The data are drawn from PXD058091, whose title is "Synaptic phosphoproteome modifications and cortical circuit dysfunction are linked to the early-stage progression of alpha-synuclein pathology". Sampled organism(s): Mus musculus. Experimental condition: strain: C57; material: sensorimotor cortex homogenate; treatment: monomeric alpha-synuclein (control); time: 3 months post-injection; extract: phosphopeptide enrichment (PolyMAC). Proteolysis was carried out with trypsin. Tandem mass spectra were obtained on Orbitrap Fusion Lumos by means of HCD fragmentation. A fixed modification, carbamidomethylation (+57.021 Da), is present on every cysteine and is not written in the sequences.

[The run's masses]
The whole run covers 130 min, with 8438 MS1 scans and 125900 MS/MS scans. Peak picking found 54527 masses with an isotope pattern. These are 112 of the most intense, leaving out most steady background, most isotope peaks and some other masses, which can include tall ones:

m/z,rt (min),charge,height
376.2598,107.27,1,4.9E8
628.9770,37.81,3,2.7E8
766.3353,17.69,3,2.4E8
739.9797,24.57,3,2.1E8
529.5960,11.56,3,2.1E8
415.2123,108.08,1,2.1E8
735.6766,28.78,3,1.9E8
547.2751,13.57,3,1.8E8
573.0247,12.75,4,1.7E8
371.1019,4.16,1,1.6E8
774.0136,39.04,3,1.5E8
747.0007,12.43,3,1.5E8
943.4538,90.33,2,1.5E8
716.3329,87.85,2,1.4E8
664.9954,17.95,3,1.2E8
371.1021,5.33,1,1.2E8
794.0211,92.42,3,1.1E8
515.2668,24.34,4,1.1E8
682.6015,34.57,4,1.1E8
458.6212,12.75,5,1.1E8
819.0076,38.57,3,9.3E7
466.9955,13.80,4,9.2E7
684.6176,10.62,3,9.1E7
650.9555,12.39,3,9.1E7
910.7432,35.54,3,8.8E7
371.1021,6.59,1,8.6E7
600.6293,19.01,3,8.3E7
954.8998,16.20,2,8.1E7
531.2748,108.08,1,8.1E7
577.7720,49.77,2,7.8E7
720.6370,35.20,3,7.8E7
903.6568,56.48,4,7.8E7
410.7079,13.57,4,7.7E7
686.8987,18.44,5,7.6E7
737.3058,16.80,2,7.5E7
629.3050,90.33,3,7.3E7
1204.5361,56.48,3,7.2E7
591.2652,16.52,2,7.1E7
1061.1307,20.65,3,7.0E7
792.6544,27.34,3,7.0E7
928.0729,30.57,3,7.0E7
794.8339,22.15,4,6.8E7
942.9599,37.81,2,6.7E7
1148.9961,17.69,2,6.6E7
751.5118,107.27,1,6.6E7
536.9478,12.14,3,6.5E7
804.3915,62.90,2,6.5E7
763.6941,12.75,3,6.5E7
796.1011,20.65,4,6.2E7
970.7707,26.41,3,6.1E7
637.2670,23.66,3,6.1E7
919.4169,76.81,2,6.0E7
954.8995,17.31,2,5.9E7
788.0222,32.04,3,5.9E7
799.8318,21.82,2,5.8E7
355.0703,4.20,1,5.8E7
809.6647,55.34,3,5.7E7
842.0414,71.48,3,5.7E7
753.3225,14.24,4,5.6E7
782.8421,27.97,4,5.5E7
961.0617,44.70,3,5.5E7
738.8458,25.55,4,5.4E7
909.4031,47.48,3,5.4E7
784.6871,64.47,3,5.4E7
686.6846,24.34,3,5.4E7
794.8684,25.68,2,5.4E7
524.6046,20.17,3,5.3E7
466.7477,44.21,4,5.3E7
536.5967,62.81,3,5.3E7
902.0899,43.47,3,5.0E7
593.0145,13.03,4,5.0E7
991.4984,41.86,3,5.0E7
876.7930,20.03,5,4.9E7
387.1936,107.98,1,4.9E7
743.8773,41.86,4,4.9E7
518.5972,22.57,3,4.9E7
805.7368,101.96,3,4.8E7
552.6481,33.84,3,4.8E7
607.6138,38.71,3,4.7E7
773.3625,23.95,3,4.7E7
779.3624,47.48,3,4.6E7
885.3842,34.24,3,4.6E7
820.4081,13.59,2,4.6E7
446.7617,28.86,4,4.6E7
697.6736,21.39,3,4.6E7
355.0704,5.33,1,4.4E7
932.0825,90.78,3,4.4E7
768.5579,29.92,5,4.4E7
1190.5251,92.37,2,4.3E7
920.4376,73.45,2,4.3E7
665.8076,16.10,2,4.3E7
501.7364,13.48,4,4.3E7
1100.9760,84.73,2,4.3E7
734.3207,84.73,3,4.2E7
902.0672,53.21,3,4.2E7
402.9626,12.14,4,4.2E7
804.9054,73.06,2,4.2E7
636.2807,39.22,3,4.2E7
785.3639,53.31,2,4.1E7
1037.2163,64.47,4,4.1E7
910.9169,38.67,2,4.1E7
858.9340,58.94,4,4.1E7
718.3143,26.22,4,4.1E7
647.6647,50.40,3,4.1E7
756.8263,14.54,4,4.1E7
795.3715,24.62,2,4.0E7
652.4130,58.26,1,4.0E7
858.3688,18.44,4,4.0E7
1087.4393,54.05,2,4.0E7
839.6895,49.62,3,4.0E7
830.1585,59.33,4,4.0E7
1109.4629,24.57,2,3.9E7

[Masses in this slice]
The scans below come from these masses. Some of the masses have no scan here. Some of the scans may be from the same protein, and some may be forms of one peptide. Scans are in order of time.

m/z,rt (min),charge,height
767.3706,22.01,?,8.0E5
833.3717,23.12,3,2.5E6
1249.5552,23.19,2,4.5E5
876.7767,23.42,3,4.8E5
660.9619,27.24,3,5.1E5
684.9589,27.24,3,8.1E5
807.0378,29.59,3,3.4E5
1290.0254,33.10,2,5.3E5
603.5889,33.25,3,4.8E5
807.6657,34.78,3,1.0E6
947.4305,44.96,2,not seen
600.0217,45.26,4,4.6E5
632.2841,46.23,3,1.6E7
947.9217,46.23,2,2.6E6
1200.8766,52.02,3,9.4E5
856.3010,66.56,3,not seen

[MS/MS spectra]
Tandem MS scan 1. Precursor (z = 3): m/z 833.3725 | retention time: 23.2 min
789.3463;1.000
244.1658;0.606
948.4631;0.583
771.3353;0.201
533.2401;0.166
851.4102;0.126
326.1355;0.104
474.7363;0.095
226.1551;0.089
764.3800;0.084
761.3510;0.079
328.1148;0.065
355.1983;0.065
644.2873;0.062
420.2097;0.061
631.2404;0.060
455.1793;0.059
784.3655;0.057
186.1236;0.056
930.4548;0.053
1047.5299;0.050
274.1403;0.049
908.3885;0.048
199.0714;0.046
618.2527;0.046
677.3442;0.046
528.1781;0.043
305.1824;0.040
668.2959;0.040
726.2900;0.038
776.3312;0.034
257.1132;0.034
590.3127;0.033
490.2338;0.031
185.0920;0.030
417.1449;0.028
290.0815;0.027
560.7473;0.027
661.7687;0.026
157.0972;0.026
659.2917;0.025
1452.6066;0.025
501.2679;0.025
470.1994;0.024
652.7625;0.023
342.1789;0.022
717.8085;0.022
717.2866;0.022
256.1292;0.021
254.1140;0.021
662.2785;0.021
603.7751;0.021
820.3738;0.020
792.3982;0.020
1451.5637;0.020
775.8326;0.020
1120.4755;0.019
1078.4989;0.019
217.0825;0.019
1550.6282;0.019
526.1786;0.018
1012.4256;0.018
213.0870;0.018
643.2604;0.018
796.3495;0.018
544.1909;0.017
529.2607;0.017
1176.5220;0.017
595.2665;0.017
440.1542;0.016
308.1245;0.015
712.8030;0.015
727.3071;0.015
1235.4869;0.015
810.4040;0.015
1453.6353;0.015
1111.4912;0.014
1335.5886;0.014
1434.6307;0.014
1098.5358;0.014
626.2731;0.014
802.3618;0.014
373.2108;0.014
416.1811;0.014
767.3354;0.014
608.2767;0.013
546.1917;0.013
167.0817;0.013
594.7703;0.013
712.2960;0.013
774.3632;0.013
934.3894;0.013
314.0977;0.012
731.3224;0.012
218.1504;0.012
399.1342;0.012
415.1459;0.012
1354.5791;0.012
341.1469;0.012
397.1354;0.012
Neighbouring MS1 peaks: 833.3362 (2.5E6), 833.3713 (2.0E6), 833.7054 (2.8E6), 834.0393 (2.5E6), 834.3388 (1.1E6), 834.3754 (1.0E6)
Assigned peaks:
* 218.1504 = y2
* 305.1824 = y3
* 420.2097 = y4
* 590.3127 = y6
* 677.3442 = y7
* 764.3800 = y8
* 851.4102 = y9
* 948.4631 = y10
* 474.7363 = y10^2
* 1047.5299 = y11
* 186.1236 = b2
* 440.1542 = b4
* 908.3885 = b8
* 1120.4755 = b10
* 1235.4869 = b11
* 618.2527 = b11^2
* 661.7687 = b12^2
* 1451.5637 = b13
* 726.2900 = b13^2
* 1550.6282 = b14
* 775.8326 = b14^2
* 930.4548 = y10-H2O
* 256.1292 = b3-NH3
* 342.1789 = b4-H3PO4
* 776.3312 = b7-H2O
* 810.4040 = b8-H3PO4
* 652.7625 = b12-H2O^2
* 717.2866 = b13-H2O^2
* 328.1148 = internal PDD
* 341.1469 = internal ENP
* 355.1983 = internal PKE
* 415.1459 = internal PDDS
* 416.1811 = internal PSSSG
* 529.2607 = internal PSSSGI
* 544.1909 = internal PDDSE
* 643.2604 = internal PDDSEV
Ranking:
1. GKSS(+79.97)PKENPDDSEVPSSSGIDSAK	good
2. GKS(+79.97)SPKENPDDSEVPSSSGIDSAK	speculative
Localization is not certain.
From: General transcription factor IIIC, polypeptide 3 (Gtf3c3, Q3TMP1)

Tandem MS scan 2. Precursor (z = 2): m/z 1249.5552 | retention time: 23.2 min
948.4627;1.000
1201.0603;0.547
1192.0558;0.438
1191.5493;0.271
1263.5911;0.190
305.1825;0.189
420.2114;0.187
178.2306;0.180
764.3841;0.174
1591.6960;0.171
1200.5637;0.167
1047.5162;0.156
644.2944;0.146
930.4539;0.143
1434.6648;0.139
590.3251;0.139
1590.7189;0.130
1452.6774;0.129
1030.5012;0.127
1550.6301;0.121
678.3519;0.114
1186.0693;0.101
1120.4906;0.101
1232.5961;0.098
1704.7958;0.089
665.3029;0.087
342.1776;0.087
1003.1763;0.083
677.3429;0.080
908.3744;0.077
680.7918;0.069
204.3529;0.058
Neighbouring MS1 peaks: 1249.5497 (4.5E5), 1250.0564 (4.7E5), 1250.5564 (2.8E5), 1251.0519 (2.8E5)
Same neutral mass as scan 1, at another charge and at about the same time. Recurring here: that scan's b14, y3, y4, y6, y7, y8, y10 and y11.
Assigned peaks:
* 305.1825 = y3
* 420.2114 = y4
* 590.3251 = y6
* 677.3429 = y7
* 764.3841 = y8
* 948.4627 = y10
* 1047.5162 = y11
* 1263.5911 = y13
* 1590.7189 = y16
* 665.3029 = b6
* 908.3744 = b8
* 1550.6301 = b14
* 930.4539 = y10-H2O
* 1030.5012 = y11-NH3
* 342.1776 = b4-H3PO4
* 1452.6774 = b14-H3PO4
* 1200.5637 = precursor-H3PO4^2
Ranking:
1. GKSS(+79.97)PKENPDDSEVPSSSGIDSAK	fair
2. GKS(+79.97)SPKENPDDSEVPSSSGIDSAK	speculative
Localization is not certain.
From: General transcription factor IIIC, polypeptide 3 (Gtf3c3, Q3TMP1)

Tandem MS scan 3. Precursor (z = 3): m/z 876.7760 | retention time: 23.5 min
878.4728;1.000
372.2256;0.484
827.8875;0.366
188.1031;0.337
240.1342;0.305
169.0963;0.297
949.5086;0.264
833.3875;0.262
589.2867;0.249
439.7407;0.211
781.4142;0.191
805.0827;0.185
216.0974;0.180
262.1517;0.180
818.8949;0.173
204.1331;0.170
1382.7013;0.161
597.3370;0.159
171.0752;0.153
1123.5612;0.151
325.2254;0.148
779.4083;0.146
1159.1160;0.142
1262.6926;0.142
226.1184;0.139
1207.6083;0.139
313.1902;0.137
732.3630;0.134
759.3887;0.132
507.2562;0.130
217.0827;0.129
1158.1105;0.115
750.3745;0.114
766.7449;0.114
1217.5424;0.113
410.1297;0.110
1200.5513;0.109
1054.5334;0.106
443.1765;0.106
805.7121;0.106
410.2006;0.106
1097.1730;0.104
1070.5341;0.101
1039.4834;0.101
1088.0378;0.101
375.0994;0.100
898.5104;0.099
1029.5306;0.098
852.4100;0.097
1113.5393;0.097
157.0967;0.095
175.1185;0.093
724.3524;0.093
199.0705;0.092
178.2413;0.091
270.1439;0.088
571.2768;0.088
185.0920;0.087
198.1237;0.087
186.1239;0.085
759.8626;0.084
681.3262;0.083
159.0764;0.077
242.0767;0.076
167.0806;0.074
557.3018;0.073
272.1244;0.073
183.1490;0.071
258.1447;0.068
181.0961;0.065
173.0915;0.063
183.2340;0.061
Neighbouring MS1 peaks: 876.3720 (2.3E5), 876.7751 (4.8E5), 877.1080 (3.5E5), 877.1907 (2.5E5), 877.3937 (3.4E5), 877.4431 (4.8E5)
Assigned peaks:
* 204.1331 = y2
* 372.2256 = y4
* 597.3370 = y7
* 781.4142 = y9
* 878.4728 = y10
* 439.7407 = y10^2
* 949.5086 = y11
* 216.0974 = b2
* 557.3018 = b11^2
* 186.1239 = y2-H2O
* 258.1447 = y3-NH3
* 262.1517 = y6-NH3^2
* 1158.1105 = y25-H3PO4^2
* 199.0705 = b2-NH3
* 188.1031 = a2
* 226.1184 = internal GPA
* 240.1342 = internal PAA
* 270.1439 = internal TPA
* 410.2006 = internal PSGPA
* 507.2562 = internal PPSGPA
Ranking:
1. NTPAASTTQLKSS(+79.97)PSKAPPSGPAPAGK	tentative
2. NTPAASTTQLKS(+79.97)SPSKAPPSGPAPAGK	speculative
3. NTPAASTTQLKSSPS(+79.97)KAPPSGPAPAGK	speculative
4. NTPAAS(+79.97)TTQLKSSPSKAPPSGPAPAGK	speculative
Localization is not certain.
From: Coiled-coil and C2 domain-containing protein 1A (Cc2d1a, Q8K1A6)

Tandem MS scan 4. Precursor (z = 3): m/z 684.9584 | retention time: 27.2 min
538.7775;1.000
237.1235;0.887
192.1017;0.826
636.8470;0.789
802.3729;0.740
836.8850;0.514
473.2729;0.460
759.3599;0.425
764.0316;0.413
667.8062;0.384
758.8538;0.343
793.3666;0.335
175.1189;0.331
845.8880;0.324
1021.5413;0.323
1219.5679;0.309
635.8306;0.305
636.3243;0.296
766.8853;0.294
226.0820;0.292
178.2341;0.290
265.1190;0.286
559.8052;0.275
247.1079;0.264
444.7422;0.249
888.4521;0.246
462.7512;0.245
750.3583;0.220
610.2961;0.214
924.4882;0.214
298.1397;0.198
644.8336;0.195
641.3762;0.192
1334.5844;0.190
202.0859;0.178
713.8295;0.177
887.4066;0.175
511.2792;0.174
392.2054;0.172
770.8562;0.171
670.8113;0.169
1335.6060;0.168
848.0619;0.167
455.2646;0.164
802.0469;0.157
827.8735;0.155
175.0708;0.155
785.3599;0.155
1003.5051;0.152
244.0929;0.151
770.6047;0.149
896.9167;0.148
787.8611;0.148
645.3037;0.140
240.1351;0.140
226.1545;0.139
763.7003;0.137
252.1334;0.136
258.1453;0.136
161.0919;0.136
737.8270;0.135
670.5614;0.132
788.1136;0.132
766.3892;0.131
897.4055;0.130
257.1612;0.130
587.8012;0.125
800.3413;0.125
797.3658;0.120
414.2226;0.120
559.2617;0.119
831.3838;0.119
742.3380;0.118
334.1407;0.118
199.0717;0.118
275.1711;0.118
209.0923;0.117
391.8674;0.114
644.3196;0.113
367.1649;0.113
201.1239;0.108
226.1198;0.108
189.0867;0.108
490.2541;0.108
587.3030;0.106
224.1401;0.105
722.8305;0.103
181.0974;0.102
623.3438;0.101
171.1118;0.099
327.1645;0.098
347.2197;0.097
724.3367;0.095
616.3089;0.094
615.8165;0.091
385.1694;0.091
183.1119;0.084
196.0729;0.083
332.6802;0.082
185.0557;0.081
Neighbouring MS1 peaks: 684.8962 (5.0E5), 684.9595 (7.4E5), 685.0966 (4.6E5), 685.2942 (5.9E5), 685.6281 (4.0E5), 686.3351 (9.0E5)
Assigned peaks:
* 275.1711 = y2
* 473.2729 = y4
* 444.7422 = y7^2
* 1003.5051 = y8
* 1219.5679 = y10
* 610.2961 = y10^2
* 1334.5844 = y11
* 667.8062 = y11^2
* 724.3367 = y12^2
* 265.1190 = b2
* 257.1612 = y2-H2O
* 258.1453 = y2-NH3
* 455.2646 = y4-H2O
* 758.8538 = y13-H3PO4^2
* 802.3729 = y14-H3PO4^2
* 845.8880 = y15-H3PO4^2
* 247.1079 = b2-H2O
* 334.1407 = b3-H2O
* 237.1235 = a2
* 327.1645 = internal PTQ
* 759.3599 = y13-H3PO4^2 iso1
Ranking:
1. YTSSS(+79.97)LDSEDCRVPTQK	good
2. YTSS(+79.97)SLDSEDCRVPTQK	speculative
Localization is not certain.
From: Teneurin-2 (Tenm2, Q9WTS5)

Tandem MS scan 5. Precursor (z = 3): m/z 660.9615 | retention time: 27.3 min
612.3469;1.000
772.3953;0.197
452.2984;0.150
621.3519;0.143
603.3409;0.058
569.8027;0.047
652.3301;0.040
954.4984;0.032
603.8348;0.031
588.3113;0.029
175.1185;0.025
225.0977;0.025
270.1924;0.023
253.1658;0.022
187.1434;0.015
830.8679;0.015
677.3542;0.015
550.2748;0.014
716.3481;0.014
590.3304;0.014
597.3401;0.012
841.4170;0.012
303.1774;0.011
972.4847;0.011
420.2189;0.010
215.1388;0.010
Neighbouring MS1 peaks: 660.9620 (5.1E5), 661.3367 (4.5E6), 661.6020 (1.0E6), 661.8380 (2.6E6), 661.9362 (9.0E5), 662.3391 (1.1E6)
Assigned peaks:
* 175.1185 = y1
* 420.2189 = y4
* 677.3542 = y7
* 215.1388 = b2
* 187.1434 = a2
Ranking:
1. TLS(+79.97)PAKS(+79.97)PSSSTGSIASSR	speculative
2. TLS(+79.97)PAKSPSSS(+79.97)TGSIASSR	speculative
3. TLS(+79.97)PAKSPSS(+79.97)STGSIASSR	speculative
4. TLS(+79.97)PAKSPS(+79.97)SSTGSIASSR	speculative
Localization is not certain.
From: Disintegrin and metalloproteinase domain-containing protein 22 (Adam22, Q9R1V6), if the peptide is right

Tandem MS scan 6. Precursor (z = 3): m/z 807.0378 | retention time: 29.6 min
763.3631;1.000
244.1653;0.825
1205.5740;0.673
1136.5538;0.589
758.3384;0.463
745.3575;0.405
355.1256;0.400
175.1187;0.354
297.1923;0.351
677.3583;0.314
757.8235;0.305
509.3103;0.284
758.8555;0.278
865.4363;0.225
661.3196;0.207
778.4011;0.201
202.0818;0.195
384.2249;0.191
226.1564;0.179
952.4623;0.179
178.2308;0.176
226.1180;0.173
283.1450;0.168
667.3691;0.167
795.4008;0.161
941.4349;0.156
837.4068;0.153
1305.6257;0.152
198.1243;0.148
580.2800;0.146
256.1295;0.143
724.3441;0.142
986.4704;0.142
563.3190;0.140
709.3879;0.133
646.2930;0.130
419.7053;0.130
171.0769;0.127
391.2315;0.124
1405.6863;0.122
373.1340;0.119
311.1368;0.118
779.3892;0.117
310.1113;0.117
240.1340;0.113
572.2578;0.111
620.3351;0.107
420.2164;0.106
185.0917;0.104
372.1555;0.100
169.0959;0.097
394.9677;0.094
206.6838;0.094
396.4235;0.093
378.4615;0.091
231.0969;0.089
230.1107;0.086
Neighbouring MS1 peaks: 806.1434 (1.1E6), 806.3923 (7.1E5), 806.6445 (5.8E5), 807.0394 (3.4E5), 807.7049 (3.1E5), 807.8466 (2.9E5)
Assigned peaks:
* 175.1187 = y1
* 420.2164 = y4
* 620.3351 = y6
* 677.3583 = y7
* 778.4011 = y8
* 865.4363 = y9
* 952.4623 = y10
* 1136.5538 = y12
* 202.0818 = b2
* 1205.5740 = y13-H3PO4
* 373.1340 = b4-NH3
* 256.1295 = internal SPA
* 297.1923 = internal PAK
* 384.2249 = internal SPAK
Ranking:
1. SNSTETLSPAKS(+79.97)PSSSTGSIASSR	tentative
2. SNSTETLS(+79.97)PAKSPSSSTGSIASSR	speculative
3. SNS(+79.97)TETLSPAKSPSSSTGSIASSR	speculative
4. SNST(+79.97)ETLSPAKSPSSSTGSIASSR	speculative
Localization is not certain.
From: Disintegrin and metalloproteinase domain-containing protein 22 (Adam22, Q9R1V6), if the peptide is right

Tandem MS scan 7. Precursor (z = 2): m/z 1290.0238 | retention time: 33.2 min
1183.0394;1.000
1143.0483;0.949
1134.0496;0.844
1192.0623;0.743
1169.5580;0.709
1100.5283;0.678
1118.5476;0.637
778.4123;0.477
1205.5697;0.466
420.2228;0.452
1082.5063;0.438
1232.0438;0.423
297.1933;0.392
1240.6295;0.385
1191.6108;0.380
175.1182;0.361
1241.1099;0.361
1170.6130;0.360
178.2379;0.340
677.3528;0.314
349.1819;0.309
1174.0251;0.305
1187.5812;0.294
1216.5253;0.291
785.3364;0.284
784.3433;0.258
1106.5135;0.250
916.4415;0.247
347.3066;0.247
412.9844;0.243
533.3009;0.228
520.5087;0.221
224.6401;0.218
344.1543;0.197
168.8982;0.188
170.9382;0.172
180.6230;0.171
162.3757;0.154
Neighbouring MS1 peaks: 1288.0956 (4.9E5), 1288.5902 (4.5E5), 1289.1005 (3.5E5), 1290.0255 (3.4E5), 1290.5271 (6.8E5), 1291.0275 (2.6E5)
Assigned peaks:
* 175.1182 = y1
* 349.1819 = y3
* 420.2228 = y4
* 533.3009 = y5
* 677.3528 = y7
* 778.4123 = y8
* 1216.5253 = y12
* 1118.5476 = y12-H3PO4
* 1205.5697 = y13-H3PO4
* 1100.5283 = y22-H3PO4^2
* 297.1933 = internal PAK
Ranking:
1. S(+79.97)NS(+79.97)TETLSPAKSPSSS(+79.97)TGSIASSR	speculative
2. S(+79.97)NSTETLS(+79.97)PAKSPS(+79.97)SSTGSIASSR	speculative
3. S(+79.97)NS(+79.97)TETLSPAKSPS(+79.97)SSTGSIASSR	speculative
4. S(+79.97)NSTET(+79.97)LSPAKSPS(+79.97)SSTGSIASSR	speculative
Localization is not certain.
From: Disintegrin and metalloproteinase domain-containing protein 22 (Adam22, Q9R1V6), if the peptide is right

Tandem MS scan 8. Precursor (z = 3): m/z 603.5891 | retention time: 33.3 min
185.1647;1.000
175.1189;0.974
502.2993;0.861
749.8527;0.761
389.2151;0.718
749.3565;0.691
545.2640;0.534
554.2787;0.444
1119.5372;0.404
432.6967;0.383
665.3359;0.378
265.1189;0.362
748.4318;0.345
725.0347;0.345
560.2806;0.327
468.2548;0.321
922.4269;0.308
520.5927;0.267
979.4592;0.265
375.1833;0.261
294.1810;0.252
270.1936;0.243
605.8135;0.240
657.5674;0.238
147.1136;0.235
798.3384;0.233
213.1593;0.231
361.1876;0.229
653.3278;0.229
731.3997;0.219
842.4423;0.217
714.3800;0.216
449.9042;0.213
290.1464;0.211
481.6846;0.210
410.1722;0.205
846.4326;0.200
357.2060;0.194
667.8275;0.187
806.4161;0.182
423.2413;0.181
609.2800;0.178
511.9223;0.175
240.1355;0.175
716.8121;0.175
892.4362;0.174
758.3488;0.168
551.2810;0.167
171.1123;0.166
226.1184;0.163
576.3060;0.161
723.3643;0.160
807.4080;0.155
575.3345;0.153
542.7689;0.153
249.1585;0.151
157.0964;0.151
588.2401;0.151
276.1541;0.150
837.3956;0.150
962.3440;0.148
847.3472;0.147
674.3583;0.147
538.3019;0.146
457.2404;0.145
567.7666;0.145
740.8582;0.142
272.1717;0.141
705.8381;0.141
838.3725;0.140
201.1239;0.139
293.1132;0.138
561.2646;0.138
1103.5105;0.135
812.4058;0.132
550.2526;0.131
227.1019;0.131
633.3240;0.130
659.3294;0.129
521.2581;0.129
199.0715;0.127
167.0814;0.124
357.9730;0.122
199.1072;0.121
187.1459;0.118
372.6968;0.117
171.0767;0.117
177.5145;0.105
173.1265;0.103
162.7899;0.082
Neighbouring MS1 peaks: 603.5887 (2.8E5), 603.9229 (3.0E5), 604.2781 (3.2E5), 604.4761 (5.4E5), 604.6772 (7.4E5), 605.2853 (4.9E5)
Assigned peaks:
* 175.1189 = y1
* 290.1464 = y2
* 389.2151 = y3
* 502.2993 = y4
* 731.3997 = y6
* 846.4326 = y7
* 270.1936 = b2
* 714.3800 = y6-NH3
* 468.2548 = b4-H3PO4
Ranking:
1. RIS(+79.97)ETS(+79.97)EDQTLVDR	tentative
2. RIS(+79.97)ET(+79.97)SEDQTLVDR	speculative
3. RISET(+79.97)S(+79.97)EDQTLVDR	speculative
Localization is not certain.
From: Histamine H1 receptor (Hrh1, P70174)

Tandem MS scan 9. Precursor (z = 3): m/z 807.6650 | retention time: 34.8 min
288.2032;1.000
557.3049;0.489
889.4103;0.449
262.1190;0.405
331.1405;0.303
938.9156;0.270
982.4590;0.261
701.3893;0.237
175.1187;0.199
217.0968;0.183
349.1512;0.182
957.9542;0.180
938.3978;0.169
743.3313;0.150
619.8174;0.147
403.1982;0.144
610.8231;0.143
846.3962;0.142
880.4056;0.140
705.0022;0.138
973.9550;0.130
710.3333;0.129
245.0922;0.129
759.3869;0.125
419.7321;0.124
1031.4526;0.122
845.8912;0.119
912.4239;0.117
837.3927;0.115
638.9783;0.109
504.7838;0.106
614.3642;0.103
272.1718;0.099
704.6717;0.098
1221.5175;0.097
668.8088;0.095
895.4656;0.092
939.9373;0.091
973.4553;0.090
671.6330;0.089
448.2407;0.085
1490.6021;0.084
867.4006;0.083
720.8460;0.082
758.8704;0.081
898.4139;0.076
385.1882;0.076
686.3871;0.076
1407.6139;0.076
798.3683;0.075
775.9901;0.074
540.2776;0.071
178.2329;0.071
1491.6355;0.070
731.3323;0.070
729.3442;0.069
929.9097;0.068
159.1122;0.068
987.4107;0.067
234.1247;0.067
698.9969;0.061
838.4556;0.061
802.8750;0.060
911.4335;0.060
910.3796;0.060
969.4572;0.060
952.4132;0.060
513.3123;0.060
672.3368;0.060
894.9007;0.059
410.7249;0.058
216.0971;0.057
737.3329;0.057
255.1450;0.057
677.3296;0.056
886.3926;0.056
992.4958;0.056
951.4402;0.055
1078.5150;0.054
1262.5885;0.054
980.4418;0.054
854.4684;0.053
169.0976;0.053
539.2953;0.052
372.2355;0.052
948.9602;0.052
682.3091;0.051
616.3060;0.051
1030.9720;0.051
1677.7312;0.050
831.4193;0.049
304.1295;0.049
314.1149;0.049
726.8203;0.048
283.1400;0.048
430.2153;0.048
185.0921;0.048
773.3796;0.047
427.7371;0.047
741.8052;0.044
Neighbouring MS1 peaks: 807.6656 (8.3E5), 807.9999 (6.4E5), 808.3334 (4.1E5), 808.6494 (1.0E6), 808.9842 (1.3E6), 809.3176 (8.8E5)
Assigned peaks:
* 175.1187 = y1
* 288.2032 = y2
* 557.3049 = y5
* 672.3368 = y6
* 262.1190 = b2
* 349.1512 = b3
* 987.4107 = b9
* 539.2953 = y5-H2O
* 540.2776 = y5-NH3
* 798.3683 = y8-H3PO4
* 668.8088 = y12-H3PO4^2
* 938.3978 = y17-H3PO4^2
* 1031.4526 = y19-H3PO4^2
* 245.0922 = b2-NH3
* 331.1405 = b3-H2O
* 234.1247 = a2
* 372.2355 = internal SRK
Ranking:
1. FNSVSSYSDSRKS(+79.97)S(+79.97)GDGPDLR	tentative
2. FNSVSSYSDS(+79.97)RKSS(+79.97)GDGPDLR	speculative
3. FNSVSSYSDS(+79.97)RKS(+79.97)SGDGPDLR	speculative
Localization is not certain.
From: Nitric oxide synthase 1 (Nos1, Q9Z0J4)

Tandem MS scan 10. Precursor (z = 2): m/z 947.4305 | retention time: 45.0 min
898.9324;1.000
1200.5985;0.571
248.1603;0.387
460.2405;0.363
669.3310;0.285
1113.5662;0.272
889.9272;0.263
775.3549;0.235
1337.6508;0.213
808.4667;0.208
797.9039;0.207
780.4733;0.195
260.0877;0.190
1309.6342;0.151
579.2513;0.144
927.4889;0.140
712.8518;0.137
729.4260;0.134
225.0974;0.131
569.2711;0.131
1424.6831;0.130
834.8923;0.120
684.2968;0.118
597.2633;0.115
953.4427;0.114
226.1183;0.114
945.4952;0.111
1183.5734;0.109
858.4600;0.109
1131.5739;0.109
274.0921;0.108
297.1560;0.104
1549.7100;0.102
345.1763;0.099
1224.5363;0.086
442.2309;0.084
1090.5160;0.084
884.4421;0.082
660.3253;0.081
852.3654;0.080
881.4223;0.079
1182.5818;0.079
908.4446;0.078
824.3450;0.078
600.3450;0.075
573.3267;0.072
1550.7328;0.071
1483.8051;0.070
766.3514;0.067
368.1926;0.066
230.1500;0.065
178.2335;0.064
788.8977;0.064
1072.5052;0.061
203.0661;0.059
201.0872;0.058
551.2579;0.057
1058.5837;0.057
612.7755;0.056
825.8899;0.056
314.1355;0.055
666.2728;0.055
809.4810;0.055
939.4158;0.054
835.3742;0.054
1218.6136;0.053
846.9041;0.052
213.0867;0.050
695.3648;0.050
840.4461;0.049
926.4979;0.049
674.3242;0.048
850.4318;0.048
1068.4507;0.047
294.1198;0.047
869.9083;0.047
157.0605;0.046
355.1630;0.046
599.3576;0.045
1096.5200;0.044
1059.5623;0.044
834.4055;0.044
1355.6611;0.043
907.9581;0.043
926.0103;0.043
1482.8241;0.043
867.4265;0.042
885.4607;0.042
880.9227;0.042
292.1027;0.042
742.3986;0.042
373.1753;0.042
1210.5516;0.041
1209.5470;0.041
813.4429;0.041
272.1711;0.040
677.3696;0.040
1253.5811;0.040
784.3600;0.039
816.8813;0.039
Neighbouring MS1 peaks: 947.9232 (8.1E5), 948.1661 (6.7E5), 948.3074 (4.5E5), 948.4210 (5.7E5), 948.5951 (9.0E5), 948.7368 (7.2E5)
Assigned peaks:
* 248.1603 = y2
* 460.2405 = y4
* 573.3267 = y5
* 729.4260 = y6
* 858.4600 = y7
* 846.9041 = y14^2
* 766.3514 = b13^2
* 230.1500 = y2-H2O
* 345.1763 = y3-H2O
* 442.2309 = y4-H2O
* 840.4461 = y7-H2O
* 927.4889 = y8-H3PO4
* 1113.5662 = y9-H3PO4
* 597.2633 = y9-H2O^2
* 1200.5985 = y10-H3PO4
* 1337.6508 = y11-H3PO4
* 669.3310 = y11-H3PO4^2
* 1424.6831 = y12-H3PO4
* 712.8518 = y12-H3PO4^2
* 797.9039 = y14-H3PO4^2
* 355.1630 = b4-NH3
* 579.2513 = b6-NH3
* 666.2728 = b7-NH3
* 852.3654 = b8-NH3
* 314.1355 = internal PDT
Ranking:
1. SNGLSHSWS(+79.97)ERIPDTK	tentative
2. SNGLSHS(+79.97)WSERIPDTK	tentative
Localization is not certain.
From: Disintegrin and metalloproteinase domain-containing protein 22 (Adam22, Q9R1V6)

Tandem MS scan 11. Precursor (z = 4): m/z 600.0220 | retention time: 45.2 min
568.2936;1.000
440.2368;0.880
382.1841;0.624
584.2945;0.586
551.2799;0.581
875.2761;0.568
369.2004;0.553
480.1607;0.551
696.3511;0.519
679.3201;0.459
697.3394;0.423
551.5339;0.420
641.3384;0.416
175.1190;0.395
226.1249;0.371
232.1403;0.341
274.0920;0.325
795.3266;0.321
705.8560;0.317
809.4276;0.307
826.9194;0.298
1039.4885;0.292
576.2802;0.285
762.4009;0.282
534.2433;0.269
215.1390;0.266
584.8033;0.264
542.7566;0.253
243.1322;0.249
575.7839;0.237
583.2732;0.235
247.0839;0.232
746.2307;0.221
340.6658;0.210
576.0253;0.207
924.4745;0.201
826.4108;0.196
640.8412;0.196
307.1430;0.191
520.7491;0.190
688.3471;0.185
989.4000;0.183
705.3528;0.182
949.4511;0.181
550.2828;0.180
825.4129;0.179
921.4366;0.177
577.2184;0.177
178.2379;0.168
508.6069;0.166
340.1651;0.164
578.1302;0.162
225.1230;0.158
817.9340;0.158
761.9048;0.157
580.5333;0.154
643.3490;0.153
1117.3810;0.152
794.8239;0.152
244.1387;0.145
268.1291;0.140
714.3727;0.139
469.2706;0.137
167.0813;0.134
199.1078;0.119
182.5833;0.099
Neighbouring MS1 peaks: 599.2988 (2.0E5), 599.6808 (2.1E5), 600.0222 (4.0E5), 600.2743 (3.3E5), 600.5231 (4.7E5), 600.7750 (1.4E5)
Assigned peaks:
* 175.1190 = y1
* 232.1403 = y2
* 369.2004 = y3
* 440.2368 = y4
* 568.2936 = y5
* 696.3511 = y6
* 809.4276 = y7
* 924.4745 = y8
* 1039.4885 = y9
* 584.2945 = y10^2
* 640.8412 = y11^2
* 705.3528 = y12^2
* 761.9048 = y13^2
* 826.4108 = y14^2
* 551.2799 = y14^3
* 244.1387 = b2
* 578.1302 = b4
* 746.2307 = b6
* 875.2761 = b7
* 1117.3810 = b9
* 794.8239 = b13^2
* 679.3201 = y6-NH3
* 340.1651 = y6-NH3^2
* 575.7839 = y10-NH3^2
* 480.1607 = b4-H3PO4
* 577.2184 = b5-H3PO4
* 215.1390 = internal EL-CO
* 225.1230 = internal EL-H2O
* 243.1322 = internal EL
* 576.2802 = y10-NH3^2 iso1
* 762.4009 = y13^2 iso1
* 826.9194 = y14^2 iso1
Ranking:
1. RSS(+79.97)S(+79.97)PAELELKDDLQQAHGR	tentative
2. RS(+79.97)SS(+79.97)PAELELKDDLQQAHGR	speculative
3. RS(+79.97)S(+79.97)SPAELELKDDLQQAHGR	speculative
Localization is not certain.
From: Ral GTPase-activating protein subunit alpha-2 (Ralgapa2, A3KGS3)

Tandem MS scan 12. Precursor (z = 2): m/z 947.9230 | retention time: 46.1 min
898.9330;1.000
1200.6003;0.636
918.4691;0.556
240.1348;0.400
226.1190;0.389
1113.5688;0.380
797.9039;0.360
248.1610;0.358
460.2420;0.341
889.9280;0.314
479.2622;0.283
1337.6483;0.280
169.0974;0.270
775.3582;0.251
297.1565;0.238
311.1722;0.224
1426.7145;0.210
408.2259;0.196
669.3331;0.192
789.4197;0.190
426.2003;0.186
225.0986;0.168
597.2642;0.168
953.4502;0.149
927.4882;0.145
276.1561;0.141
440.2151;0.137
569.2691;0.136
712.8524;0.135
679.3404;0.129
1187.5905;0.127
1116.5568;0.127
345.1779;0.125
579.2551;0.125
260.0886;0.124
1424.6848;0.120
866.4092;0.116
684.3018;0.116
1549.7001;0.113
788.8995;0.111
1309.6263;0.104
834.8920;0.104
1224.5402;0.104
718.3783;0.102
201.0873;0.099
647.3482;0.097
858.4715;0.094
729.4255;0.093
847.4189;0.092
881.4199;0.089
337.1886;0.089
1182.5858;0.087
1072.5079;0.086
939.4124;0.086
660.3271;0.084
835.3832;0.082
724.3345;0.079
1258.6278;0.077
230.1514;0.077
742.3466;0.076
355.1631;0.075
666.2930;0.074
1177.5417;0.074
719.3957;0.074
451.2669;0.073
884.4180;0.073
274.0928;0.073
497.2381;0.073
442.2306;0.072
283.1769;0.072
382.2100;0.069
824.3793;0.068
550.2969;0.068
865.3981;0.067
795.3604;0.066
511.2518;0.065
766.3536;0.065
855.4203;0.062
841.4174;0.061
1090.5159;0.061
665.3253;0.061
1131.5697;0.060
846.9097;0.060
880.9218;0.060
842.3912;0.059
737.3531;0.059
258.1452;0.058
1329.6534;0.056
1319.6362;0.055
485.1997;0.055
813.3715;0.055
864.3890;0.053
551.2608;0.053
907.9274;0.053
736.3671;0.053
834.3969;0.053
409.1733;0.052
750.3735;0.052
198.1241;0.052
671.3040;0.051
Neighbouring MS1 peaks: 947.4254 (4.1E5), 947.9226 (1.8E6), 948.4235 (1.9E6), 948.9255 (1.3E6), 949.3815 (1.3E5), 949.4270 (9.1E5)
Assigned peaks:
* 248.1610 = y2
* 460.2420 = y4
* 729.4255 = y6
* 858.4715 = y7
* 260.0886 = b3
* 597.2642 = b6
* 230.1514 = y2-H2O
* 345.1779 = y3-H2O
* 442.2306 = y4-H2O
* 927.4882 = y8-H2O
* 1113.5688 = y9-H2O
* 1200.6003 = y10-H3PO4
* 669.3331 = y11-H3PO4^2
* 1424.6848 = y12-H3PO4
* 712.8524 = y12-H3PO4^2
* 797.9039 = y14-H3PO4^2
* 855.4203 = y15-H3PO4^2
* 355.1631 = b4-H2O
* 579.2551 = b6-H2O
* 666.2930 = b7-H3PO4
* 1224.5402 = b11-H3PO4
* 1549.7001 = b14-H3PO4
* 775.3582 = b14-H3PO4^2
* 569.2691 = a6
* 898.9330 = precursor-H3PO4^2
* 939.4124 = precursor-NH3^2
* 225.0986 = internal SH
* 240.1348 = internal GLS-H2O
* 258.1452 = internal GLS
Ranking:
1. SN(+0.98)GLSHS(+79.97)WSERIPDTK	good
From: Disintegrin and metalloproteinase domain-containing protein 22 (Adam22, Q9R1V6)

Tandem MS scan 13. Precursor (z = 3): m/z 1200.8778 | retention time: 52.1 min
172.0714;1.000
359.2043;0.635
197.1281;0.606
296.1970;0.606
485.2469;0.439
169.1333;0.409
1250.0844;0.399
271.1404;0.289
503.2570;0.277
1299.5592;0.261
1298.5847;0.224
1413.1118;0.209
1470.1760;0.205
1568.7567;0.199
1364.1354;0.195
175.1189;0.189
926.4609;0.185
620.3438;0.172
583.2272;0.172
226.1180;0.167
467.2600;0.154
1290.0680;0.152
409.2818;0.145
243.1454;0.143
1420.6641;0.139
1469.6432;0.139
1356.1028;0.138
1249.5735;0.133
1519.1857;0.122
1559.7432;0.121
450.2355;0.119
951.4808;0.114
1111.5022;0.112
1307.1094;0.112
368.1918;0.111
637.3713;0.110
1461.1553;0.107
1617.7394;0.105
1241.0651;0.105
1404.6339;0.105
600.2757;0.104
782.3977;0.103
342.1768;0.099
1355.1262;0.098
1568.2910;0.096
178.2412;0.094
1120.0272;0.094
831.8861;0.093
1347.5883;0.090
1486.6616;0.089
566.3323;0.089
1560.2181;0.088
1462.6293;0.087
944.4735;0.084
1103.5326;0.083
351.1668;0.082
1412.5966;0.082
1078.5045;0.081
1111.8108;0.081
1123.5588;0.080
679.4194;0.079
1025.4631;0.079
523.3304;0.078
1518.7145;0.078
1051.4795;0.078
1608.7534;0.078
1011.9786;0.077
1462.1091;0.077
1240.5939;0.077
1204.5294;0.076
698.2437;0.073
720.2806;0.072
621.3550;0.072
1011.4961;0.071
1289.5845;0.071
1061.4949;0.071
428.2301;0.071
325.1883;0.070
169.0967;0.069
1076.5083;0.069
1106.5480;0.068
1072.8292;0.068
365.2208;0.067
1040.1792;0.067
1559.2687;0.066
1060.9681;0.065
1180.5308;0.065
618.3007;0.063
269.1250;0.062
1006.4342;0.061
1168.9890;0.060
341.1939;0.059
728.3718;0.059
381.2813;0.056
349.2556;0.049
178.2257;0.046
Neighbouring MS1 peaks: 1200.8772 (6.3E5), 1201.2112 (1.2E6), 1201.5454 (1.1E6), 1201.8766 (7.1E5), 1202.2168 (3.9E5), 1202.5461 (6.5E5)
Assigned peaks:
* 175.1189 = y1
* 359.2043 = y3
* 503.2570 = y5
* 944.4735 = y9
* 172.0714 = b2
* 271.1404 = b3
* 368.1918 = b4
* 467.2600 = b5
* 566.3323 = b6
* 679.4194 = b7
* 341.1939 = y3-H2O
* 342.1768 = y3-NH3
* 428.2301 = y4-H2O
* 485.2469 = y5-H2O
* 600.2757 = y6-H2O
* 728.3718 = y7-H2O
* 926.4609 = y9-H2O
* 1060.9681 = y20-NH3^2
* 1168.9890 = y22-NH3^2
* 1298.5847 = y24-H3PO4^2
* 1412.5966 = y26-H3PO4^2
* 351.1668 = b4-NH3
* 450.2355 = b5-NH3
* 243.1454 = a3
* 296.1970 = internal VPV
* 409.2818 = internal PVVL
Ranking:
1. GNVPVVLNNPY(+79.97)SENEQS(+79.97)PASGKQSPTKN(+0.98)GSPSR	tentative
2. GNVPVVLNNPYSENEQSPASGKQS(+79.97)PT(+79.97)KNGSPSR isolated at M+1	speculative
3. GNVPVVLNNPYSENEQSPASGKQS(+79.97)PTKNGS(+79.97)PSR isolated at M+1	speculative
From: Nitric oxide synthase 1 (Nos1, Q9Z0J4), if the peptide is right

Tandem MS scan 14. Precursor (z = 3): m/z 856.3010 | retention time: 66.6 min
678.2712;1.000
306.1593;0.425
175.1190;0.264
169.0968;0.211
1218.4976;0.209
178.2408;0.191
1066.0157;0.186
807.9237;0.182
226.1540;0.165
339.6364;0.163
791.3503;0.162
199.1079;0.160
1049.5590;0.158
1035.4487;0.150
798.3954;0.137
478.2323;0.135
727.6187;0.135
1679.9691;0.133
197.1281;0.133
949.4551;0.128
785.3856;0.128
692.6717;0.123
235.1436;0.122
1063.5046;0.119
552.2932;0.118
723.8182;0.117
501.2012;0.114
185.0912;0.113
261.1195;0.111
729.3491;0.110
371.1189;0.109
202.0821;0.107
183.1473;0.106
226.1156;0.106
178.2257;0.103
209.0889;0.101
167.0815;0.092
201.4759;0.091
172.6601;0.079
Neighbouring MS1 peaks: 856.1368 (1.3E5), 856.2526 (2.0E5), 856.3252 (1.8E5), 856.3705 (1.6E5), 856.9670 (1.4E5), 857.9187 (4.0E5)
Assigned peaks:
* 175.1190 = y1
* 306.1593 = y2
* 678.2712 = y5
* 339.6364 = y5^2
* 791.3503 = y6
* 202.0821 = b2
* 1218.4976 = y11-H3PO4
* 261.1195 = a3
Ranking:
1. SNSS(+79.97)YLGSDEMGS(+79.97)GDELPCDMR	speculative
2. SNS(+79.97)SYLGSDEMGS(+79.97)GDELPCDMR	speculative
3. SNSSYLGS(+79.97)DEMGS(+79.97)GDELPCDMR	speculative
4. SNSSY(+79.97)LGSDEMGS(+79.97)GDELPCDMR	speculative
Localization is not certain.
From: Phosphatidylinositol 3,4,5-trisphosphate-dependent Rac exchanger 1 protein (Prex1, Q69ZK0), if the peptide is right

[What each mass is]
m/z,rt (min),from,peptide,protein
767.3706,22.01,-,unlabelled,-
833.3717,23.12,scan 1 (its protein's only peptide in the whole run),GKSS(+79.97)PKENPDDSEVPSSSGIDSAK (site uncertain),Gtf3c3 (rests on one peptide)
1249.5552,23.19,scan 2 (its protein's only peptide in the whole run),GKSS(+79.97)PKENPDDSEVPSSSGIDSAK (site uncertain),Gtf3c3 (rests on one peptide)
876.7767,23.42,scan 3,NTPAASTTQLKSS(+79.97)PSKAPPSGPAPAGK (site uncertain),Cc2d1a
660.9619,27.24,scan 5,TLS(+79.97)PAKS(+79.97)PSSSTGSIASSR (only a guess),"Adam22, if the peptide is right"
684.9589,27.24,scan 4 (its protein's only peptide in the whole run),YTSSS(+79.97)LDSEDCRVPTQK (site uncertain),Tenm2 (rests on one peptide)
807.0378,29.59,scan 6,SNSTETLSPAKS(+79.97)PSSSTGSIASSR (only a guess),"Adam22, if the peptide is right"
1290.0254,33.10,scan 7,S(+79.97)NS(+79.97)TETLSPAKSPSSS(+79.97)TGSIASSR (only a guess),"Adam22, if the peptide is right"
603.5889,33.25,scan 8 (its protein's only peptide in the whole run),RIS(+79.97)ETS(+79.97)EDQTLVDR (site uncertain),Hrh1 (rests on one peptide)
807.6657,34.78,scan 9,FNSVSSYSDSRKS(+79.97)S(+79.97)GDGPDLR (site uncertain),Nos1
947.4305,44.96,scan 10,SNGLSHSWS(+79.97)ERIPDTK (site uncertain),Adam22
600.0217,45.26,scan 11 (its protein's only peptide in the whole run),RSS(+79.97)S(+79.97)PAELELKDDLQQAHGR (site uncertain),Ralgapa2 (rests on one peptide)
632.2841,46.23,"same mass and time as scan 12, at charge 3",SN(+0.98)GLSHS(+79.97)WSERIPDTK,Adam22
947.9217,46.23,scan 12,SN(+0.98)GLSHS(+79.97)WSERIPDTK,Adam22
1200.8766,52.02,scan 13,GNVPVVLNNPY(+79.97)SENEQS(+79.97)PASGKQSPTKN(+0.98)GSPSR (only a guess),"Nos1, if the peptide is right"
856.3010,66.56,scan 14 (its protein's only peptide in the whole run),SNSS(+79.97)YLGSDEMGS(+79.97)GDELPCDMR (only a guess),"Prex1, if the peptide is right (rests on one peptide)"